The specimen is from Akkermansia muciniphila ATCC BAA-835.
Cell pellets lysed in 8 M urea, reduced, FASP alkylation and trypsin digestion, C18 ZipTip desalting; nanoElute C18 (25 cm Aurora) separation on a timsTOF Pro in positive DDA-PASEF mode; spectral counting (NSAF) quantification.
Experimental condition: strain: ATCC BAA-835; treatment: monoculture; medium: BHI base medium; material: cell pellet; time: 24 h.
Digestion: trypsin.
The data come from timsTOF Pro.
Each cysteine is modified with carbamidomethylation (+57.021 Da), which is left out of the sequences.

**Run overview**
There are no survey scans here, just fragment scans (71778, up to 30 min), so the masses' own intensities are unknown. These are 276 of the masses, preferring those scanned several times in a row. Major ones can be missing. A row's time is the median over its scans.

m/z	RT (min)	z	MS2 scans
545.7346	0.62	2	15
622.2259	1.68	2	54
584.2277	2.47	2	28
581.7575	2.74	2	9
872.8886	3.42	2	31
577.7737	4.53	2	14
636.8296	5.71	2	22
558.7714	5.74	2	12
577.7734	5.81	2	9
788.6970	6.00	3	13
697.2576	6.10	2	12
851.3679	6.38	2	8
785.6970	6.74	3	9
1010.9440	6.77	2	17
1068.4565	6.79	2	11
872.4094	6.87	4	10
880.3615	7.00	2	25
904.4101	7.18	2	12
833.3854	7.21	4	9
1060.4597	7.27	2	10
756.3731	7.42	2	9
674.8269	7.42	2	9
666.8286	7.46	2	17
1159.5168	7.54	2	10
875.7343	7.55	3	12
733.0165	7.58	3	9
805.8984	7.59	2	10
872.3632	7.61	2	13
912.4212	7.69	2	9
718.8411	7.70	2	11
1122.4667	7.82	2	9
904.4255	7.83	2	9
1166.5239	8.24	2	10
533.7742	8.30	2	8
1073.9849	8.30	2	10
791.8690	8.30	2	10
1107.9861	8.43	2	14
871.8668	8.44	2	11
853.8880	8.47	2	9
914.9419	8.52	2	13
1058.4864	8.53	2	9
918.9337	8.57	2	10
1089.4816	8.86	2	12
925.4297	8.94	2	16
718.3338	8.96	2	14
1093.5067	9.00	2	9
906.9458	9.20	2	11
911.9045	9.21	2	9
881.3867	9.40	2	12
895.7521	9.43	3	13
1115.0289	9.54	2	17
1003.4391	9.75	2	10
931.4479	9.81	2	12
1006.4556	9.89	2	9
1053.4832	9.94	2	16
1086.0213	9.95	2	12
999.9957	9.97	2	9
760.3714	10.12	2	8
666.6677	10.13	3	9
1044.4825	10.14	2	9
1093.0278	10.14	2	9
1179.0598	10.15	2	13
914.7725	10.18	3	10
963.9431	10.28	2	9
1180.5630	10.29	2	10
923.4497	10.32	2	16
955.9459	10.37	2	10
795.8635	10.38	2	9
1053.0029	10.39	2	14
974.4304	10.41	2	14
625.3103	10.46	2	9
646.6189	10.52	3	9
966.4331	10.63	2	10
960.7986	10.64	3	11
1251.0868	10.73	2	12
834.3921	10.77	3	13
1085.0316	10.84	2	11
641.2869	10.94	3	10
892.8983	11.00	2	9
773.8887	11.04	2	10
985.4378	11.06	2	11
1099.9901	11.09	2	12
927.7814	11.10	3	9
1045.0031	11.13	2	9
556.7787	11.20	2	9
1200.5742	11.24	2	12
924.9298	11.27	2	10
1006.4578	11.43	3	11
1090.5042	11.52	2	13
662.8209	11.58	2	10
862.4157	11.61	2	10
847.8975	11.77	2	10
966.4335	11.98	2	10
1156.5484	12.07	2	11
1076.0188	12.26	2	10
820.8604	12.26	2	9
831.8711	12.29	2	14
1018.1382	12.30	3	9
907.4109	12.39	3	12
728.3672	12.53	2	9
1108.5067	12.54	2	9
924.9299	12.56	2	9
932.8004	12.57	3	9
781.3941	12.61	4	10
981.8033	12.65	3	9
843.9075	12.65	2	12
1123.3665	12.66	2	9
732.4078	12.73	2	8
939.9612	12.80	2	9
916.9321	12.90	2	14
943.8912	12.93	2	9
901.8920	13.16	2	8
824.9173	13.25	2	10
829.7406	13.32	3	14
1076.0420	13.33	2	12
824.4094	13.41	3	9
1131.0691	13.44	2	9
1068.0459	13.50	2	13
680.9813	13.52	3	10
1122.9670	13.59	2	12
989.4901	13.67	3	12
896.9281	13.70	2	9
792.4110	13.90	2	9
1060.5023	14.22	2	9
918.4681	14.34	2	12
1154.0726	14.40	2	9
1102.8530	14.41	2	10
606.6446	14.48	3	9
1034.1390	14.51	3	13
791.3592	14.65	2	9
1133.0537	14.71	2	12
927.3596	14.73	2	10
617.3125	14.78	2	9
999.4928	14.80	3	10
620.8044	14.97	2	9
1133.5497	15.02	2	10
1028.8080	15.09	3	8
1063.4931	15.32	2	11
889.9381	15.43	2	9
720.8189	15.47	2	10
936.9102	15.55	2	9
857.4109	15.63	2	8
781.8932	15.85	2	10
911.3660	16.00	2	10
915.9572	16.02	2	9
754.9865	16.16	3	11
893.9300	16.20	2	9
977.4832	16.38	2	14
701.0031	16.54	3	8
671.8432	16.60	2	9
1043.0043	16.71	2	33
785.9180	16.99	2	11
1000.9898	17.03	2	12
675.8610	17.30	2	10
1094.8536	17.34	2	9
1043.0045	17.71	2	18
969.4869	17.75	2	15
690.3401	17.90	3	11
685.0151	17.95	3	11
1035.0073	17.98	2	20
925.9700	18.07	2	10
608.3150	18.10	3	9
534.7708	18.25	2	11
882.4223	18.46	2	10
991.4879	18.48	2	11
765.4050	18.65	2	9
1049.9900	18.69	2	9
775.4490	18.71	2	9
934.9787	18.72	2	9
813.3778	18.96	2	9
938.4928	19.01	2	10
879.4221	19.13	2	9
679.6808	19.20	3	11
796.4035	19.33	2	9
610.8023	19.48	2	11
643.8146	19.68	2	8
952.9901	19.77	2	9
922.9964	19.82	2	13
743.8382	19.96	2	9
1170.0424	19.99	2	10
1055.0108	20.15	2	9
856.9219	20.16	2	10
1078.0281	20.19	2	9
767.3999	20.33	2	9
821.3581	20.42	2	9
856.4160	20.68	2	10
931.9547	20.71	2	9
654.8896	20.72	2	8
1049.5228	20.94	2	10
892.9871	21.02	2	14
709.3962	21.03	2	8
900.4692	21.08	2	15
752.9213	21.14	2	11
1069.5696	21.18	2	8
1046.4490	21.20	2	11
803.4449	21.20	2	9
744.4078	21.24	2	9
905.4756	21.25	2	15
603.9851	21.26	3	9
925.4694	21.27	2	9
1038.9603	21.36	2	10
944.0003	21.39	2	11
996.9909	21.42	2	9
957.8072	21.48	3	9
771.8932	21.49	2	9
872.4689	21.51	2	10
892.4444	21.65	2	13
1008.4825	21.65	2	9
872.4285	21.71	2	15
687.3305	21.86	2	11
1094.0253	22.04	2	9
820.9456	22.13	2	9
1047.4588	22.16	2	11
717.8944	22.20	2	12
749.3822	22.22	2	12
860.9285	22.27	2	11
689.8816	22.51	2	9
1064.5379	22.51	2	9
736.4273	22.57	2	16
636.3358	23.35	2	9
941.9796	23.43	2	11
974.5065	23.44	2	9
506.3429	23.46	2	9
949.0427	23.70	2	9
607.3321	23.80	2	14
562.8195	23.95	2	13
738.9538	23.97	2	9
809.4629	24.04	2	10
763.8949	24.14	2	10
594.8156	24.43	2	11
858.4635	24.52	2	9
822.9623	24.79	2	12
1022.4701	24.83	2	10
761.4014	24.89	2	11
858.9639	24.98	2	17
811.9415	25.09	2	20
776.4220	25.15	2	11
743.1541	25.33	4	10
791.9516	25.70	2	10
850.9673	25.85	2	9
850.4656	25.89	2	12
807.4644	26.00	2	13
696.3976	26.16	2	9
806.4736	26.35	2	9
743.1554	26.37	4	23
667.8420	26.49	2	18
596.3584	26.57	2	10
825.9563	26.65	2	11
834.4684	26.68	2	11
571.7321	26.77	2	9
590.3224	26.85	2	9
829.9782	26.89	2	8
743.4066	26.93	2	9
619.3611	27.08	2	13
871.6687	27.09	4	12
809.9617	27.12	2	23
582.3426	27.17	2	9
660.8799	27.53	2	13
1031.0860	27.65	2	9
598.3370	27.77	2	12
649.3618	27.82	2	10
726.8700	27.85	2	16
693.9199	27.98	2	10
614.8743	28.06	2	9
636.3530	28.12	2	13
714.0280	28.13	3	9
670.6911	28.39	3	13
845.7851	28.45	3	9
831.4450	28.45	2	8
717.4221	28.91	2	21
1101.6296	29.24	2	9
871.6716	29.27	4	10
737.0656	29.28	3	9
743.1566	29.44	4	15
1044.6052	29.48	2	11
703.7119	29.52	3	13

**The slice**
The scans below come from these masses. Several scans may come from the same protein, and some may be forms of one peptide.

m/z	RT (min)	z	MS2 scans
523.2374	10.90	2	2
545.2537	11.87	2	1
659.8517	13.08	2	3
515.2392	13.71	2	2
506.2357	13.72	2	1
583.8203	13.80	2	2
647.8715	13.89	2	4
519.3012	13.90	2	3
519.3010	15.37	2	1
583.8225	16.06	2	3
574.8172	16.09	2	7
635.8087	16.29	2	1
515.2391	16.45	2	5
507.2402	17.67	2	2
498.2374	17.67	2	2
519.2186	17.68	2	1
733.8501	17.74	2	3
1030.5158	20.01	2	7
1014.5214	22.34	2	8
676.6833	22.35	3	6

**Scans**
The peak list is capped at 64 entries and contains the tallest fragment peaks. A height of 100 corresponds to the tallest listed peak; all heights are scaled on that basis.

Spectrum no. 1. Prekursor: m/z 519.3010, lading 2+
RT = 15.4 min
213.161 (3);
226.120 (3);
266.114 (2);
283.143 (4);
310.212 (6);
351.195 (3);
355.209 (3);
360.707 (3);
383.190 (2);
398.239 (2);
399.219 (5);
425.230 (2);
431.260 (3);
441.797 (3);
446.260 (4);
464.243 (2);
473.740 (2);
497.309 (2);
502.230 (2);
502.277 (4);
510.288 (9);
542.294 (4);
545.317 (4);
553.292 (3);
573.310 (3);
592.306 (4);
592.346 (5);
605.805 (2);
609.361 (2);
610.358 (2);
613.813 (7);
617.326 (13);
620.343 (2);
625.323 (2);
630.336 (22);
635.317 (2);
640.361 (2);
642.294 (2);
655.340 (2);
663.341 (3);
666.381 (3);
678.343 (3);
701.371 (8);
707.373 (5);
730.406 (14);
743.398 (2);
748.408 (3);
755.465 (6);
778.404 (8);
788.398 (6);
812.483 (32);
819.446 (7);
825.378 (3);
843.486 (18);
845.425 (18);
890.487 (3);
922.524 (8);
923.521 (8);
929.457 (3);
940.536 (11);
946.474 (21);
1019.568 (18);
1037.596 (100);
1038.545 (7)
Fragment matches: b2 226.120 | b3-17 266.114 | b3 283.143 | int PLV 310.212 | y8-17^2 398.239 | y4 446.260 | parent-18^2 510.288 | b6 592.346 | int PLVDAI 609.361 | b7 707.373 | y7 755.465 | b8 778.404 | y8 812.483 | y9-18 922.524 | y9-17 923.521 | y9 940.536 | parent 1037.596
Match: PQGPLVDAIK
Posterior probability: 0.99

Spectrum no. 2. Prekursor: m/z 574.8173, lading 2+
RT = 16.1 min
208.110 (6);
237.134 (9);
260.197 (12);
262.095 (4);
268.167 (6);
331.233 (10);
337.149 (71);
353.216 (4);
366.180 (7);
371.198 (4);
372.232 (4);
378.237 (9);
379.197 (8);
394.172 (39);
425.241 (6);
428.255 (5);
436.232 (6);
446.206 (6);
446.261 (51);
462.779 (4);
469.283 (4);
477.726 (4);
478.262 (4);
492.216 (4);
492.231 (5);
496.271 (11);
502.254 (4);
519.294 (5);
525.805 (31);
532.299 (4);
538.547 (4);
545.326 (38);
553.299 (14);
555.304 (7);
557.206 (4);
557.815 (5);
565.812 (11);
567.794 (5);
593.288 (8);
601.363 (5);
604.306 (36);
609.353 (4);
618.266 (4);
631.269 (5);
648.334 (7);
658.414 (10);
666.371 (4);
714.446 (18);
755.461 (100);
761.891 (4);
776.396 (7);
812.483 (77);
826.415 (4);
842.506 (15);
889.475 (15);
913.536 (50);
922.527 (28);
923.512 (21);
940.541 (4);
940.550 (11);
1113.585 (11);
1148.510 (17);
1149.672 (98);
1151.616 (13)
Compared with scan 1, the neutral mass is about 111.03 Da heavier. The peaks in common include that scan's y4, y7, y8 and y9. Shifted by that mass: scan 1's b2 to 337.149 (b3 here), b3 to 394.172 (b4 here).
Fragment matches: y2 260.197 | int GPL 268.167 | y3 331.233 | b3 337.149 | y7^2 378.237 | b4 394.172 | int PLVD 425.241 | y4-18 428.255 | y4 446.261 | y10^2 519.294 | y5 545.326 | parent-18^2 565.812 | b6 604.306 | y6 658.414 | y7 755.461 | y8 812.483 | y9-18 922.527 | y9-17 923.512 | y9 940.550
Match: [-18.0106]-EPQGPLVDAIK
Posterior probability: 0.90

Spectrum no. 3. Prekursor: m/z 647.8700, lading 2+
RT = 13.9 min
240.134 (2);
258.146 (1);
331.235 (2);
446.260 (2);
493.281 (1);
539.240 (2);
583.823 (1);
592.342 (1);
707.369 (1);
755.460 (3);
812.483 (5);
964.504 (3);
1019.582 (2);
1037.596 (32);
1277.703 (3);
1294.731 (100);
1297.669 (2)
Against scan 1, the neutral mass is about 257.14 Da heavier. The peaks in common include that scan's y4, y7 and y8. Moved by the same mass: scan 1's b7 to 964.504 (b9 here).
Fragment matches: b2-18 240.134 | b2 258.146 | y3 331.235 | y4 446.260 | y11^2 583.823 | int PQGPLV 592.342 | y7 755.460 | y8 812.483 | b9 964.504 | y10-18 1019.582 | y10 1037.596 | parent 1294.731
Match: KEPQGPLVDAIK
Posterior probability: 0.99

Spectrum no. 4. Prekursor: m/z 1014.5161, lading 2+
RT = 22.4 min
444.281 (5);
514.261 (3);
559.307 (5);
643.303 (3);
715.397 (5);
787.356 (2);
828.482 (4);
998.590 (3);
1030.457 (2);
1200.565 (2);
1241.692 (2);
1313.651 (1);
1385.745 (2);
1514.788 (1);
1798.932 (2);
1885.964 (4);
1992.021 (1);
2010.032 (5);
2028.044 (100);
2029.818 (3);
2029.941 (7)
Fragment matches: y4 444.281 | b6 514.261 | y5 559.307 | b7 643.303 | y7 715.397 | b9 787.356 | y8 828.482 | y10 998.590 | b11 1030.457 | b13 1200.565 | y12 1241.692 | b14 1313.651 | y14 1385.745 | y15 1514.788 | y18 1798.932 | y19 1885.964 | parent 2028.044
Match: AASQGVEGSGWGILGVDPISK
Posterior probability: 0.99

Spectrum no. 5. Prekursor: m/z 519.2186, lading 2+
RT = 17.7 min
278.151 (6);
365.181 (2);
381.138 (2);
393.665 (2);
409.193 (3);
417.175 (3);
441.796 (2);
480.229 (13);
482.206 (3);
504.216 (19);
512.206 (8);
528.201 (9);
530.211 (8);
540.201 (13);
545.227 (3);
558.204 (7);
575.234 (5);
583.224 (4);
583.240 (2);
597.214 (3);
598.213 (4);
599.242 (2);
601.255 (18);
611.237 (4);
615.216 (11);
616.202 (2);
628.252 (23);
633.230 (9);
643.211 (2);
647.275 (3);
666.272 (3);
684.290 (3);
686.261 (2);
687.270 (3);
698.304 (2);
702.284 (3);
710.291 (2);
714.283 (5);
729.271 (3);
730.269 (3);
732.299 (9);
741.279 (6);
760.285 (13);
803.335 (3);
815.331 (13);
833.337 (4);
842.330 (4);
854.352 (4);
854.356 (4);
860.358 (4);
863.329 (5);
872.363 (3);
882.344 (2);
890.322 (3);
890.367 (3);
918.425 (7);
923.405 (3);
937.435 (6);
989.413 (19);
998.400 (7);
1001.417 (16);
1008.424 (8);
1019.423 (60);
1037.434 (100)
Fragment matches: y2 278.151 | y3 409.193 | y7^2 417.175 | y4 480.229 | b5-18 540.201 | b5 558.204 | b6-18 611.237 | y5-18 615.216 | y5-17 616.202 | y5 633.230 | y6-17 729.271 | b7 760.285 | y7-18 815.331 | y7 833.337 | y8-18 872.363 | y8 890.367 | parent 1037.434
Match: FGSLEAMMK + an aluminium ion in place of three protons (+23.958 Da) (site open)
Posterior probability: 0.90

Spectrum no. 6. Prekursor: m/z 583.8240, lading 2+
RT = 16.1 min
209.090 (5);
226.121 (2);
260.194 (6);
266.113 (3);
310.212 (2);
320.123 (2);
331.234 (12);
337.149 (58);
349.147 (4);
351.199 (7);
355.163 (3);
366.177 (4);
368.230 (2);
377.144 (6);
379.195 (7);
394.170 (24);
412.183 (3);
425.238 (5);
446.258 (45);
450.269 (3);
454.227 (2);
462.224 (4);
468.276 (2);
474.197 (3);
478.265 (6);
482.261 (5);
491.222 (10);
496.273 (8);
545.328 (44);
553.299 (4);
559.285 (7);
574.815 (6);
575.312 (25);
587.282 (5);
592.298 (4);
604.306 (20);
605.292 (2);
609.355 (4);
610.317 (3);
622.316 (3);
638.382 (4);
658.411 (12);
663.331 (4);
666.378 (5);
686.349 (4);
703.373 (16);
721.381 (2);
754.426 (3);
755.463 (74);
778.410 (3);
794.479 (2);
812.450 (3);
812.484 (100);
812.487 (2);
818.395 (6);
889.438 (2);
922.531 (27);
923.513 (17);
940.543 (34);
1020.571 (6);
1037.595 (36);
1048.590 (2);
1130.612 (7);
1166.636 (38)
Compared with scan 2, the neutral mass is about 18.01 Da heavier. The peaks in common include scan 2's y2, y3, y4, y5, y6, y7, y8 and y9. Shifted by that mass: scan 2's b3 to 355.163, b4 to 412.183, b6 to 622.316.
Fragment matches: b2-18 209.090 | y2 260.194 | int PLV 310.212 | y3 331.234 | b3-18 337.149 | b3 355.163 | b4-18 394.170 | b4 412.183 | int PLVD 425.238 | y4 446.258 | b5-18 491.222 | int PLVDA 496.273 | y5 545.328 | parent-18^2 574.815 | parent-17^2 575.312 | b6-18 604.306 | b6-17 605.292 | int PLVDAI 609.355 | b6 622.316 | y6 658.411 | b7-18 703.373 | b7 721.381 | y7 755.463 | y8-18 794.479 | y8 812.487 | b8-18 818.395 | b9-18 889.438 | y9-18 922.531 | y9-17 923.513 | y9 940.543 | y10-17 1020.571 | y10 1037.595 | parent 1166.636
Match: EPQGPLVDAIK
Posterior probability: 0.99

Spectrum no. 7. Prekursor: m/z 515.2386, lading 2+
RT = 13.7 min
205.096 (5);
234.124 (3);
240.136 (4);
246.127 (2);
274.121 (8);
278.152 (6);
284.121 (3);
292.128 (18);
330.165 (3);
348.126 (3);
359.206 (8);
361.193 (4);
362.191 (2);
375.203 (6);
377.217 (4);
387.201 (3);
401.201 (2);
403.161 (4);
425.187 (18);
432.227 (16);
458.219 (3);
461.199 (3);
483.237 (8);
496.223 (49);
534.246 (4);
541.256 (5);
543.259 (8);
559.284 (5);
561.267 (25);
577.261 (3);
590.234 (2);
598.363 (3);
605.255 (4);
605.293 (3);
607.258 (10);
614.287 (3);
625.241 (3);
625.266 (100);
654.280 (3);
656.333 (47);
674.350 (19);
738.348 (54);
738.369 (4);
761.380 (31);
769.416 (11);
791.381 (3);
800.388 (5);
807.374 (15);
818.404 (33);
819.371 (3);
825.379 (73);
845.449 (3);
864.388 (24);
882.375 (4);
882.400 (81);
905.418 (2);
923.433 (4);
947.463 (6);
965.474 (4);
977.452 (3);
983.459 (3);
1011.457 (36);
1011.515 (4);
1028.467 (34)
Compared with scan 5, the neutral mass is about 7.96 Da lighter. Shared peaks include that scan's y2. Shifted by that mass: scan 5's y5 to 625.266, y7 to 825.379, y8 to 882.400.
Fragment matches: b2 205.096 | b3-18 274.121 | y2 278.152 | b3 292.128 | int SLE 330.165 | b4-18 387.201 | int SLEA 401.201 | y3 425.187 | y4-64 432.227 | parent-64^2 483.237 | y4 496.223 | y5-64 561.267 | b6 605.293 | y5-18 607.258 | y5 625.266 | y6-64 674.350 | y6 738.348 | y7-64 761.380 | y7-18 807.374 | y8-64 818.404 | b8-64 819.371 | y7 825.379 | y8-18 864.388 | y8 882.400
Match: FGSLEAM[+15.9949]MK
Posterior probability: 0.95

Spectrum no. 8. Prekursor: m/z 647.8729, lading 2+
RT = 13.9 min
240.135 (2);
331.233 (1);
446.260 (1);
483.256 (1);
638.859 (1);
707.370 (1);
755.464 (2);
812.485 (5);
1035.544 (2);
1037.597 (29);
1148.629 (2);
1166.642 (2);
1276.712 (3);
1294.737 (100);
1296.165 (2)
The same precursor as scan 3 and at about the same time. The peaks in common include scan 3's y3, y4, y7, y8 and y10.
Fragment matches: b2-18 240.135 | y3 331.233 | y4 446.260 | b4 483.256 | parent-18^2 638.859 | y7 755.464 | y8 812.485 | b10 1035.544 | y10 1037.597 | b11 1148.629 | y11 1166.642 | parent 1294.737
Match: KEPQGPLVDAIK
Posterior probability: 0.99

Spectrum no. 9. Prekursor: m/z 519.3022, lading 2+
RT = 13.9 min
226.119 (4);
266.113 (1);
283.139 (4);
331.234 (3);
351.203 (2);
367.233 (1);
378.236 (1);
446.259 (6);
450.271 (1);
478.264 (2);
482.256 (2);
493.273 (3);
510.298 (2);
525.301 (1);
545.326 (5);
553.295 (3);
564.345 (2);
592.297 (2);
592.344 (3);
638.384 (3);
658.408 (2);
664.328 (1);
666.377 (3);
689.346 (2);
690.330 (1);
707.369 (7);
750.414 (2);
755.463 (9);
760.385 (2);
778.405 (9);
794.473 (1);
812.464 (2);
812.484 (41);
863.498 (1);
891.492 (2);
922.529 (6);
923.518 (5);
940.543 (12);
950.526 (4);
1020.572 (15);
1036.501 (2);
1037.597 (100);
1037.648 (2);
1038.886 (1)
The same precursor as scan 1. The peaks in common include scan 1's b3, b6, b7, b8, y4, y7, y8 and y9.
Fragment matches: b2 226.119 | b3-17 266.113 | b3 283.139 | y3 331.234 | int GPLV 367.233 | y7^2 378.236 | y4 446.259 | b5 493.273 | parent-18^2 510.298 | y5 545.326 | a6 564.345 | b6 592.344 | y6 658.408 | b7 707.369 | a8 750.414 | y7 755.463 | b8-18 760.385 | b8 778.405 | y8-18 794.473 | y8 812.484 | a9 863.498 | b9 891.492 | y9-18 922.529 | y9-17 923.518 | y9 940.543 | parent 1037.597
Match: PQGPLVDAIK
Posterior probability: 0.99

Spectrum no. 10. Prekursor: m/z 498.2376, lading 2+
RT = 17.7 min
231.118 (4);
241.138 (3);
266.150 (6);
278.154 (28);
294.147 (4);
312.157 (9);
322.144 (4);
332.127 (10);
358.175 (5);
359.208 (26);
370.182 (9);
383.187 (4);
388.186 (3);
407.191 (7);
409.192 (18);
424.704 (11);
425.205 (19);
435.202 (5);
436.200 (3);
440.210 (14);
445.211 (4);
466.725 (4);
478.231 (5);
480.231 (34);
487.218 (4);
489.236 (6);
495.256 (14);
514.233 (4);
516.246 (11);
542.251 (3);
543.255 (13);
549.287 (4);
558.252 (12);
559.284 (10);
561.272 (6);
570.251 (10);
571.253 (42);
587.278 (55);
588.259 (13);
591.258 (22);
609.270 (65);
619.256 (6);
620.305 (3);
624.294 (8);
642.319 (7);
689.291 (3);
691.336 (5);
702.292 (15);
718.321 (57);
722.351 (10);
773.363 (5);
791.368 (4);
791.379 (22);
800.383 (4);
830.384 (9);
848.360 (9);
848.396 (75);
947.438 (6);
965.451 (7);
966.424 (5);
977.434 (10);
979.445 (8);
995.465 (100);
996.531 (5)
Compared with scan 7, the neutral mass is about 34.00 Da lighter. The peaks in common include scan 7's y2. Moved by the same mass: scan 7's y7 to 791.379, y8 to 848.396.
Fragment matches: y2 278.154 | int S[-18.0106]LE-18 294.147 | int S[-18.0106]LE 312.157 | int EAM 332.127 | y3 409.192 | y8^2 424.704 | int LEAM 445.211 | y4 480.231 | parent-18^2 489.236 | b5 516.246 | a6 559.284 | b6 587.278 | y5-18 591.258 | y5 609.270 | b7 718.321 | y6 722.351 | y7-18 773.363 | y7 791.379 | y8-18 830.384 | y8 848.396 | parent 995.465
Match: FGS[-18.0106]LEAMMK
Posterior probability: 0.90

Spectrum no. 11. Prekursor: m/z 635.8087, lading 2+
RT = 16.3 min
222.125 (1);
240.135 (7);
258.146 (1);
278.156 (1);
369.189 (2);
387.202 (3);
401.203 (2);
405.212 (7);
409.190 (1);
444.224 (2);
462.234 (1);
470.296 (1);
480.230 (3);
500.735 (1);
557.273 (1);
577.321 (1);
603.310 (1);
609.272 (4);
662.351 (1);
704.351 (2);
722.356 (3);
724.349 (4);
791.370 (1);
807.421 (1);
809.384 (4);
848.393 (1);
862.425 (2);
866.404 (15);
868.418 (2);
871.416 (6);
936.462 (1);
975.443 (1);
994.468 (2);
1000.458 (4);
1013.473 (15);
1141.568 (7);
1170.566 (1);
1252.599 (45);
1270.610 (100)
Relative to scan 5, this peptide measures about 233.18 Da heavier. Shared peaks include scan 5's y2, y3 and y4. Moved by the same mass: that scan's y5 to 866.404 (y8 here).
Fragment matches: b2-18 240.135 | b2 258.146 | y2 278.156 | b3-18 387.202 | int SLEA 401.203 | b3 405.212 | y3 409.190 | b4-18 444.224 | b4 462.234 | y4 480.230 | y5 609.272 | b6 662.351 | y6-18 704.351 | y6 722.356 | y7-18 791.370 | y7 809.384 | y8-18 848.393 | b8 862.425 | y8 866.404 | b9-18 975.443 | y9 1013.473 | y10 1141.568 | parent 1270.610
Match: EKFGSLEAMMK
Posterior probability: 0.99

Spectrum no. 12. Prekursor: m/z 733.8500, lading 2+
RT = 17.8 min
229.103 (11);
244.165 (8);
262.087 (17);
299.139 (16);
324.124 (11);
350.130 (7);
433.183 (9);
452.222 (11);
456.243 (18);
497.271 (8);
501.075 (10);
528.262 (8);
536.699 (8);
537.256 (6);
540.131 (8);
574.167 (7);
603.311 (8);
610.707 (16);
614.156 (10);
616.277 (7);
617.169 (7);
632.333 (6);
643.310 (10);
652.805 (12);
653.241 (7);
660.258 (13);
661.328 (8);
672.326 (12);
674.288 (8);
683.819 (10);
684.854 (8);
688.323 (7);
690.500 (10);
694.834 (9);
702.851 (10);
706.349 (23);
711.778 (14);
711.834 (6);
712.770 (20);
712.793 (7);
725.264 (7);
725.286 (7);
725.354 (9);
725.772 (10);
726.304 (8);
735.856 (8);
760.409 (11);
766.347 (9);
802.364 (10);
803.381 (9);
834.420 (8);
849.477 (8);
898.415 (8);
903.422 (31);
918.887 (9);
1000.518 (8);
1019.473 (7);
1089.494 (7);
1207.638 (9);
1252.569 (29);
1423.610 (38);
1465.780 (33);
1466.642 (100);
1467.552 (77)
Fragment matches: y2 244.165 | y8^2 452.222 | y4 456.243 | y6 688.323 | parent-17^2 725.354 | y7 802.364 | y8 903.422 | y9 1089.494 | y10 1252.569
Match: TIYWTNMTPDPK
Posterior probability: 0.90

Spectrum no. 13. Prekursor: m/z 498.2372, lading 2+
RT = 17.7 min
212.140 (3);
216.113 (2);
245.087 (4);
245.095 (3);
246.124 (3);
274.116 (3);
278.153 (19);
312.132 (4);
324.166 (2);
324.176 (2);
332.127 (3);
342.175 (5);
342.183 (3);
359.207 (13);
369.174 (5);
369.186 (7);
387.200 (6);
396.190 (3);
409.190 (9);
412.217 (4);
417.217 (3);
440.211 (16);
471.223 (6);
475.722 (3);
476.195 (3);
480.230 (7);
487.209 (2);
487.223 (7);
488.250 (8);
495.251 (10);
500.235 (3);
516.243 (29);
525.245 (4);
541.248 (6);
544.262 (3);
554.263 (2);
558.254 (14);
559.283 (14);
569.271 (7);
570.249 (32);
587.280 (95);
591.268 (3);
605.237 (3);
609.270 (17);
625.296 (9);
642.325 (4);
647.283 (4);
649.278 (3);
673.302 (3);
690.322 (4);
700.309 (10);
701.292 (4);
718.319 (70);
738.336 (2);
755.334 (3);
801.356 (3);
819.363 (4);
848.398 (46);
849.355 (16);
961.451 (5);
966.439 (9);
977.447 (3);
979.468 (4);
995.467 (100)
The same precursor as scan 10 and at about the same time. The peaks in common include that scan's b5, b6, b7, y2, y3, y4, y5 and y8.
Fragment matches: a3 246.124 | b3 274.116 | y2 278.153 | int EAM 332.127 | a4 359.207 | int GS[-18.0106]LE 369.174 | b4-18 369.186 | b4 387.200 | y7^2 396.190 | y3 409.190 | y4 480.230 | a5 488.250 | b5 516.243 | a6 559.283 | b6-18 569.271 | b6 587.280 | y5-18 591.268 | y5 609.270 | a7 690.322 | b7-18 700.309 | b7 718.319 | y8 848.398 | b8 849.355 | parent 995.467
Match: FGS[-18.0106]LEAMMK
Posterior probability: 0.85

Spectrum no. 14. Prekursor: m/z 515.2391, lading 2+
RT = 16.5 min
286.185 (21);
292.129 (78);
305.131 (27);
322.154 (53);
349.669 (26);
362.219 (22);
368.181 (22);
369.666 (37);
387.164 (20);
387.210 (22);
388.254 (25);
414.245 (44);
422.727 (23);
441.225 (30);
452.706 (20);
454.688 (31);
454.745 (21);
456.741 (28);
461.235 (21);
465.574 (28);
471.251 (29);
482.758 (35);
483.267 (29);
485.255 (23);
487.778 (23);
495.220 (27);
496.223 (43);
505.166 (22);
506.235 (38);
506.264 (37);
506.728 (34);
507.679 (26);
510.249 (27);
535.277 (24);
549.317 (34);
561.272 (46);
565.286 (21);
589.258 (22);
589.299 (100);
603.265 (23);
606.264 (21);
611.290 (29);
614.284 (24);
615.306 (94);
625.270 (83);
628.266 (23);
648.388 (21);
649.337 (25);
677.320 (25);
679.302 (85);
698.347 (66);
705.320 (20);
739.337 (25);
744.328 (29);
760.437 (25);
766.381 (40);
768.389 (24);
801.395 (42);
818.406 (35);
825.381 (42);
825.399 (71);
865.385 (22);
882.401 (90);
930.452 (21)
Same precursor as scan 7, but 3 min later. A modification may sit on another residue here, which would move the fragments between the two sites. The peaks in common include that scan's b3, y4, y5, y7 and y8.
Fragment matches: b3 292.129 | y4 496.223 | parent-18^2 506.235 | parent-17^2 506.728 | y5 625.270 | y8-64 818.406 | y7 825.381 | y8-17 865.385 | y8 882.401
Match: FGSLEAMM[+15.9949]K
Posterior probability: 0.50
Other candidates: FGSLEAM[+15.9949]MK, 0.50
The site of the modification is ambiguous.

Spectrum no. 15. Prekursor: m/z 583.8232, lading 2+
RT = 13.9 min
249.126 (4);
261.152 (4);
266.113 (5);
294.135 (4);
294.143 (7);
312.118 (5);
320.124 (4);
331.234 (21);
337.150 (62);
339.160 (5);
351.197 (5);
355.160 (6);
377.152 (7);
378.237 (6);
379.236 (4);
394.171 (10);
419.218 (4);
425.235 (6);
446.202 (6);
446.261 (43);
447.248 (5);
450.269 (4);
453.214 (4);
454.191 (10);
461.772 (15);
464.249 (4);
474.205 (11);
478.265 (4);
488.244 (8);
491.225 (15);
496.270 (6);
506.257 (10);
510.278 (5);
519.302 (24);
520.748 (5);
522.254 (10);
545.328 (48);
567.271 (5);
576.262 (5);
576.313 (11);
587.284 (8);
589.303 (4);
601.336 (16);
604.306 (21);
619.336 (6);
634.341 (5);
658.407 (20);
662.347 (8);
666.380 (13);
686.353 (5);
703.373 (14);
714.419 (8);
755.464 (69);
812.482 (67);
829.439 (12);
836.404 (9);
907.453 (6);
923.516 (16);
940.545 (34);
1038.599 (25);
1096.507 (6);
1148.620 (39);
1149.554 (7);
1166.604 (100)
The same precursor as scan 6, but 2 min earlier. Shared peaks include that scan's b3, y3, y4, y5, y6, y7, y8 and y9.
Fragment matches: y3 331.234 | b3-18 337.150 | b3 355.160 | y7^2 378.237 | b4-18 394.171 | y4 446.261 | y9-18^2 461.772 | b5-18 491.225 | y10^2 519.302 | y5 545.328 | b6-18 604.306 | y6 658.407 | b7-18 703.373 | y7 755.464 | y8 812.482 | b9 907.453 | y9-17 923.516 | y9 940.545
Match: EPQGPLVDAIK
Posterior probability: 0.99

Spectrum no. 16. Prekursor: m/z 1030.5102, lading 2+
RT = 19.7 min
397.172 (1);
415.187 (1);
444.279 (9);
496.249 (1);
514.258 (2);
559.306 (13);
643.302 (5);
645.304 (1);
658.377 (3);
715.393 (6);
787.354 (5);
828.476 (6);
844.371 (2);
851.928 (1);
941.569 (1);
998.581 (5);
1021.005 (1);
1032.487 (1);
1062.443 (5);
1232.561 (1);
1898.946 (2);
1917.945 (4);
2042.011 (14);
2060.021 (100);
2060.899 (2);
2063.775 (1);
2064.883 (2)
Against scan 4, this peptide measures about 31.99 Da heavier. Shared peaks include scan 4's b6, b7, b9, y4, y5, y7, y8 and y10. Shifted by that mass: scan 4's b11 to 1062.443, b13 to 1232.561, y19 to 1917.945.
Fragment matches: b5 415.187 | y4 444.279 | b6-18 496.249 | b6 514.258 | y5 559.306 | b7 643.302 | y6 658.377 | y7 715.393 | b9 787.354 | y8 828.476 | b10 844.371 | y17^2 851.928 | y9 941.569 | y10 998.581 | b11 1062.443 | b13 1232.561 | y19 1917.945 | parent 2060.021
Match: AASQGVEGSGW[+31.9898]GILGVDPISK
Posterior probability: 0.90

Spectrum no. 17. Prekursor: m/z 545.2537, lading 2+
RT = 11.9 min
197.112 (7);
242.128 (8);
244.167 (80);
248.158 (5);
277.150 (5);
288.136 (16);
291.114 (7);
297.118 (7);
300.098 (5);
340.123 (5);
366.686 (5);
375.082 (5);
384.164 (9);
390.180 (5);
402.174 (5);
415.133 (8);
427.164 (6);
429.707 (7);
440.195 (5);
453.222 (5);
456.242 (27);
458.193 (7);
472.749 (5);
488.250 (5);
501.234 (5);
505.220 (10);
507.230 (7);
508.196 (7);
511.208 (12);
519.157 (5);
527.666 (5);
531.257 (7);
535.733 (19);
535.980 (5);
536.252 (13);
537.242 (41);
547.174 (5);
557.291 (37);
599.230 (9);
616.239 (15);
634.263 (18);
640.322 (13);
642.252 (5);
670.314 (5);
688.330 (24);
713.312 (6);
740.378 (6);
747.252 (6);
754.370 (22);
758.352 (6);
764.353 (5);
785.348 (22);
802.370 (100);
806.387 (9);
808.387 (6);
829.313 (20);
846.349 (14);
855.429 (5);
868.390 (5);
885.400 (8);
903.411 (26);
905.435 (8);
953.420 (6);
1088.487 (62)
Against scan 12, this peptide measures about 377.19 Da lighter. The peaks in common include scan 12's y2, y4, y6, y7 and y8.
Fragment matches: y2 244.167 | b2 288.136 | b3-18 384.164 | b3 402.174 | y4 456.242 | parent-18^2 536.252 | y5 557.291 | b5 634.263 | y6-18 670.314 | y6 688.330 | b6-18 713.312 | y7-17 785.348 | y7 802.370 | b7-17 829.313 | b7 846.349 | y8-18 885.400 | y8 903.411
Match: WTNMTPDPK
Posterior probability: 0.99

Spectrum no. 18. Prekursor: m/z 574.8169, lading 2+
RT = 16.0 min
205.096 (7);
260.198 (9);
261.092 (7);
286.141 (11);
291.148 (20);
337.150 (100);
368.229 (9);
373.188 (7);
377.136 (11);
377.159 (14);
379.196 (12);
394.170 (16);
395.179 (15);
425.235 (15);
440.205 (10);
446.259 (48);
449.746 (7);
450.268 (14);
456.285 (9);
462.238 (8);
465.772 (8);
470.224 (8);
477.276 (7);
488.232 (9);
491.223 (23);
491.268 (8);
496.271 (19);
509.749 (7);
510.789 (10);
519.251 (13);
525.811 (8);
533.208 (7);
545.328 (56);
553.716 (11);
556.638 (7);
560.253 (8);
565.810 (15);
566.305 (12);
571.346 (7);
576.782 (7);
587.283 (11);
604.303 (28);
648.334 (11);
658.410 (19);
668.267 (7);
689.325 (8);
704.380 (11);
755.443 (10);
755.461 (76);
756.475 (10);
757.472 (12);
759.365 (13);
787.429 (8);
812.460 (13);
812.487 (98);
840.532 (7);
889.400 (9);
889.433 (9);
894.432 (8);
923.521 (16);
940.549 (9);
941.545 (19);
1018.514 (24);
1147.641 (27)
Same precursor as scan 2 and at about the same time. Shared peaks include that scan's b6, y2, y4, y5, y6, y7, y8 and y9.
Fragment matches: y2 260.198 | int VDA 286.141 | b3 337.150 | b4 394.170 | int PLVD 425.235 | y4 446.259 | b5 491.223 | int PLVDA 496.271 | y10-17^2 510.789 | y5 545.328 | parent-18^2 565.810 | parent-17^2 566.305 | b6-17 587.283 | b6 604.303 | y6 658.410 | y7 755.461 | y8 812.487 | b9 889.433 | y9-17 923.521 | y9 940.549
Match: [-18.0106]-EPQGPLVDAIK
Posterior probability: 0.75

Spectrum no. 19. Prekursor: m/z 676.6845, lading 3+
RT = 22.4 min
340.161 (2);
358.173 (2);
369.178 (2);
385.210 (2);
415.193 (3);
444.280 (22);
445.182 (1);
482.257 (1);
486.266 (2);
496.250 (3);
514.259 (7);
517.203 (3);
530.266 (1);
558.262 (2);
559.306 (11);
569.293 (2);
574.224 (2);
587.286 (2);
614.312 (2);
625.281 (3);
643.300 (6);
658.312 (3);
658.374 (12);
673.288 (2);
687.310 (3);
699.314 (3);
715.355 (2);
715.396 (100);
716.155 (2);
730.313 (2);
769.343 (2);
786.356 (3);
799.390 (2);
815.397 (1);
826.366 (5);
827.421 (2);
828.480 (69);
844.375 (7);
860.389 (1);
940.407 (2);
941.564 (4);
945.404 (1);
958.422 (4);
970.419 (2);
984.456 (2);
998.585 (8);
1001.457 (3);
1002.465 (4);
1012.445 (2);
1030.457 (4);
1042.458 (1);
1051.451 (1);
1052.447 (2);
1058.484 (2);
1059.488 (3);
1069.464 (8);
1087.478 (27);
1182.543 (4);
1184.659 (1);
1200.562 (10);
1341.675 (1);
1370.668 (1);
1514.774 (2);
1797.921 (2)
The same neutral mass as scan 4, at another charge and at about the same time. The peaks in common include that scan's b11, b13, y4, y5, y7, y8, y10 and y15.
Fragment matches: b4-18 340.161 | b4 358.173 | int GVDP 369.178 | int LGVD 385.210 | b5 415.193 | y4 444.280 | a6 486.266 | b6-18 496.250 | b6 514.259 | y5 559.306 | b7 643.300 | y6 658.374 | y7 715.396 | b9-18 769.343 | b10-18 826.366 | y17-17^2 827.421 | y8 828.480 | b10 844.375 | y9 941.564 | y10 998.585 | a11 1002.465 | b11-18 1012.445 | b11 1030.457 | a12 1059.488 | b12-18 1069.464 | b12 1087.478 | b13-18 1182.543 | y11 1184.659 | b13 1200.562 | b15 1370.668 | y15 1514.774
Match: AASQGVEGSGWGILGVDPISK
Posterior probability: 0.99

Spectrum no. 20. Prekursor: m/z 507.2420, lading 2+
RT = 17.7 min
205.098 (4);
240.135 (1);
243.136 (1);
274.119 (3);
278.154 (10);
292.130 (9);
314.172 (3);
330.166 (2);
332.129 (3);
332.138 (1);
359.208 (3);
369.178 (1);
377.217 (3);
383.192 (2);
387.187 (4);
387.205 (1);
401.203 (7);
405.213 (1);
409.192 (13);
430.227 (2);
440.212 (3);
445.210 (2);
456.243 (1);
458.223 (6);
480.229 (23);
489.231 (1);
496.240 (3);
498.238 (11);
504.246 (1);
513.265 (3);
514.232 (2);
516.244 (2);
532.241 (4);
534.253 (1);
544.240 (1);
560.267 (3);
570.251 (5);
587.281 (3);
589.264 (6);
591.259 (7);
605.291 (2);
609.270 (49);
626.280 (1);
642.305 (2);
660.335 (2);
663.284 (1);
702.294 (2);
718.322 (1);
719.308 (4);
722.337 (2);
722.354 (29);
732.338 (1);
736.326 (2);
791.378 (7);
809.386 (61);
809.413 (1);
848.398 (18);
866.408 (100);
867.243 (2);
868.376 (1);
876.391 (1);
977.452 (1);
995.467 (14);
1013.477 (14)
Compared with scan 7, this peptide measures about 15.99 Da lighter. The peaks in common include scan 7's b2, b3, b6 and y2. Moved by the same mass: that scan's y3 to 409.192, y4 to 480.229, y5 to 609.270, y6 to 722.354, y7 to 809.386.
Fragment matches: b2 205.098 | b3-18 274.119 | y2 278.154 | b3 292.130 | int LEA 314.172 | int SLE 330.166 | int EAM 332.129 | a4 377.217 | int GSLE 387.187 | b4-18 387.205 | int SLEA 401.203 | b4 405.213 | y3 409.192 | int LEAM 445.210 | y4 480.229 | parent-18^2 498.238 | b5-18 516.244 | b5 534.253 | b6-18 587.281 | y5-18 591.259 | b6 605.291 | y5 609.270 | b7-18 718.322 | y6 722.354 | b7 736.326 | y7-18 791.378 | y7 809.386 | y8-18 848.398 | y8 866.408 | parent 1013.477
Match: FGSLEAMMK
Posterior probability: 0.99

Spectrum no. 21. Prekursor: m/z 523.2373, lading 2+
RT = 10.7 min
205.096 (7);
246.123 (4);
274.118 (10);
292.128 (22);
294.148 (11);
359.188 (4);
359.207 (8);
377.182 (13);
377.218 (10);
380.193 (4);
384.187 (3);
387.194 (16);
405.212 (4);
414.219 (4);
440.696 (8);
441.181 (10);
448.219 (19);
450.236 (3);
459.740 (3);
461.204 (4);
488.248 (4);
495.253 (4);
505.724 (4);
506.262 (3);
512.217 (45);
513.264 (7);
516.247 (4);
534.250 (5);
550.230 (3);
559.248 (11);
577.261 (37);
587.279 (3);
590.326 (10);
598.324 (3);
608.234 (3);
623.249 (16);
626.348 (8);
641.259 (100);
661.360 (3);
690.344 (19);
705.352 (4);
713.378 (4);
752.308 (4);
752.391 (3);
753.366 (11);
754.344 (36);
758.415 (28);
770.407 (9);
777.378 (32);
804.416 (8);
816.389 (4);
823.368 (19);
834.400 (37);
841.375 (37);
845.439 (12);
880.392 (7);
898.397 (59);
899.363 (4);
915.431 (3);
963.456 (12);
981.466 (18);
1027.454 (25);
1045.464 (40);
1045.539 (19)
Against scan 7, the neutral mass is about 16.00 Da heavier. Recurring here: that scan's b2 and b3. Moved by the same mass: that scan's y2 to 294.148, y3 to 441.181, y4 to 512.217, y5 to 641.259, y6 to 754.344.
Fragment matches: b2 205.096 | b3-18 274.118 | b3 292.128 | y2 294.148 | y3-64 377.182 | a4 377.218 | b4 405.212 | y8-18^2 440.696 | y3 441.181 | y4-64 448.219 | int LEAM[+15.9949] 461.204 | a5 506.262 | y4 512.217 | b5-18 516.247 | b5 534.250 | y5-64 577.261 | b6-18 587.279 | y5-18 623.249 | y5 641.259 | y6-64 690.344 | y6 754.344 | y7-64 777.378 | y7-18 823.368 | y8-64 834.400 | y7 841.375 | y8-18 880.392 | y8 898.397 | b8 899.363 | parent 1045.464
Match: FGSLEAM[+15.9949]M[+15.9949]K
Posterior probability: 0.99
Probable second peptide in the scan: LSSPATLNSR, 2+, precursor 523.28. Ions: y5 590.326 | y6 661.360 | y7 758.415 | y8 845.439

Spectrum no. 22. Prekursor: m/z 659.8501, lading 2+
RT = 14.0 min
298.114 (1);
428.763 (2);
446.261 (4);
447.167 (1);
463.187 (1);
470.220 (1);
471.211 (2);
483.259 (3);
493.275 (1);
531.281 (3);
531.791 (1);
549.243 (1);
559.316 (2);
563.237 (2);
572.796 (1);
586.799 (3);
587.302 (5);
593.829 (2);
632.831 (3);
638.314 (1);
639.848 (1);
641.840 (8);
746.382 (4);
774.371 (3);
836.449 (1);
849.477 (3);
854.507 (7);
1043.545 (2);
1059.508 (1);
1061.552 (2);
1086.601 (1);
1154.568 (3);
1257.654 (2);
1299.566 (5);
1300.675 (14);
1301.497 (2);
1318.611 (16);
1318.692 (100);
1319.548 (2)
Fragment matches: y4 470.220 | b4 483.259 | y10^2 531.281 | b11^2 586.799 | y8 836.449 | b8 849.477 | y10-18 1043.545 | b10 1059.508 | y10 1061.552 | b11-18 1154.568 | parent 1318.692
Match: KEPQGPLVDAIK, carrying an aluminium ion in place of three protons (+23.958 Da) at an undetermined site
Posterior probability: 0.40

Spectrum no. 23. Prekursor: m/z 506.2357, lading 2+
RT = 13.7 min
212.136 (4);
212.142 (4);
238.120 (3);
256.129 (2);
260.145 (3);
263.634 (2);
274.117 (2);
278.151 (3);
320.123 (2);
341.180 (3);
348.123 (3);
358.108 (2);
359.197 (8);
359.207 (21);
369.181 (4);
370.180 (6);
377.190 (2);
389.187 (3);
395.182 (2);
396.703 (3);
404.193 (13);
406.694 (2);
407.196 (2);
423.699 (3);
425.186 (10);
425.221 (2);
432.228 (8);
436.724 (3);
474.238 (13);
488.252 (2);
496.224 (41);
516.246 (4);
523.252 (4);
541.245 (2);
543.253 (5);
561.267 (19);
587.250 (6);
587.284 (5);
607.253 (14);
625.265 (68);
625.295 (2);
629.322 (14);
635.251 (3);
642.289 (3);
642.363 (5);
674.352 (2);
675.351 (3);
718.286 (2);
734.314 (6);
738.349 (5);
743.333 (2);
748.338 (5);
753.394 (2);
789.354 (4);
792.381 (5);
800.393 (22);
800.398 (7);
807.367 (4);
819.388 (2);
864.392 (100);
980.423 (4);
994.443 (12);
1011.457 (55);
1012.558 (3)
Against scan 10, the neutral mass is about 16.00 Da heavier. Shared peaks include that scan's b5, b6 and y2. Shifted by that mass: scan 10's b7 to 734.314, y3 to 425.186, y4 to 496.224, y5 to 625.265, y6 to 738.349.
Fragment matches: b3 274.117 | y2 278.151 | int EAM[+15.9949] 348.123 | y7-18^2 395.182 | y7^2 404.193 | y8-18^2 423.699 | y3 425.186 | y4-64 432.228 | a5 488.252 | y4 496.224 | b5 516.246 | y5-64 561.267 | b6 587.284 | y5-18 607.253 | y5 625.265 | y6-64 674.352 | b7 734.314 | y6 738.349 | y7-18 789.354 | y8-64 800.393 | y7 807.367 | y8 864.392 | parent 1011.457
Match: FGS[-18.0106]LEAM[+15.9949]MK
Posterior probability: 0.90

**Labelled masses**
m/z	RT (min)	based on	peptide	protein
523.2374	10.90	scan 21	FGSLEAM[+15.9949]M[+15.9949]K	Superoxide dismutase (B2ULM5)
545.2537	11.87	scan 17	WTNMTPDPK	Superoxide dismutase (B2ULM5)
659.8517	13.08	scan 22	KEPQGPLVDAIK, carrying an aluminium ion in place of three protons (+23.958 Da) at an undetermined site (only a guess)	Superoxide dismutase (B2ULM5), if the peptide is right
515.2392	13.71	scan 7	FGSLEAM[+15.9949]MK	Superoxide dismutase (B2ULM5)
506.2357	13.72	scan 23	FGS[-18.0106]LEAM[+15.9949]MK	Superoxide dismutase (B2ULM5)
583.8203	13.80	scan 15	EPQGPLVDAIK	Superoxide dismutase (B2ULM5)
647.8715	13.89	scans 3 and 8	KEPQGPLVDAIK	Superoxide dismutase (B2ULM5)
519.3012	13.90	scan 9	PQGPLVDAIK	Superoxide dismutase (B2ULM5)
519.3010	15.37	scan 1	PQGPLVDAIK	Superoxide dismutase (B2ULM5)
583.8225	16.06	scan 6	EPQGPLVDAIK	Superoxide dismutase (B2ULM5)
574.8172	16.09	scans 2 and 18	[-18.0106]-EPQGPLVDAIK	Superoxide dismutase (B2ULM5)
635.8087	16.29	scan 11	EKFGSLEAMMK	Superoxide dismutase (B2ULM5)
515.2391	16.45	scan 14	FGSLEAMM[+15.9949]K (site uncertain)	Superoxide dismutase (B2ULM5)
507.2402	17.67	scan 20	FGSLEAMMK	Superoxide dismutase (B2ULM5)
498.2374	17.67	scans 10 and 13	FGS[-18.0106]LEAMMK	Superoxide dismutase (B2ULM5)
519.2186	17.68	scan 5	FGSLEAMMK, carrying an aluminium ion in place of three protons (+23.958 Da) at an undetermined site	Superoxide dismutase (B2ULM5)
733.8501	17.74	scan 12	TIYWTNMTPDPK	Superoxide dismutase (B2ULM5)
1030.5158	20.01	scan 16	AASQGVEGSGW[+31.9898]GILGVDPISK	Superoxide dismutase (B2ULM5)
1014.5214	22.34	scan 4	AASQGVEGSGWGILGVDPISK	Superoxide dismutase (B2ULM5)
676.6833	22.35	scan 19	AASQGVEGSGWGILGVDPISK	Superoxide dismutase (B2ULM5)

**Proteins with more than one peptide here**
- Scans 1, 2, 3, 4, 5, 6, 7, 8, 9, 10, 11, 12, 13, 14, 15, 16, 17, 19, 20, 21 and 23: 8 peptides of Superoxide dismutase (Amuc_1592, B2ULM5). These scans cover residues 91-125 and 129-149 of its 214 residues. Scans 18 and 22 may belong here too.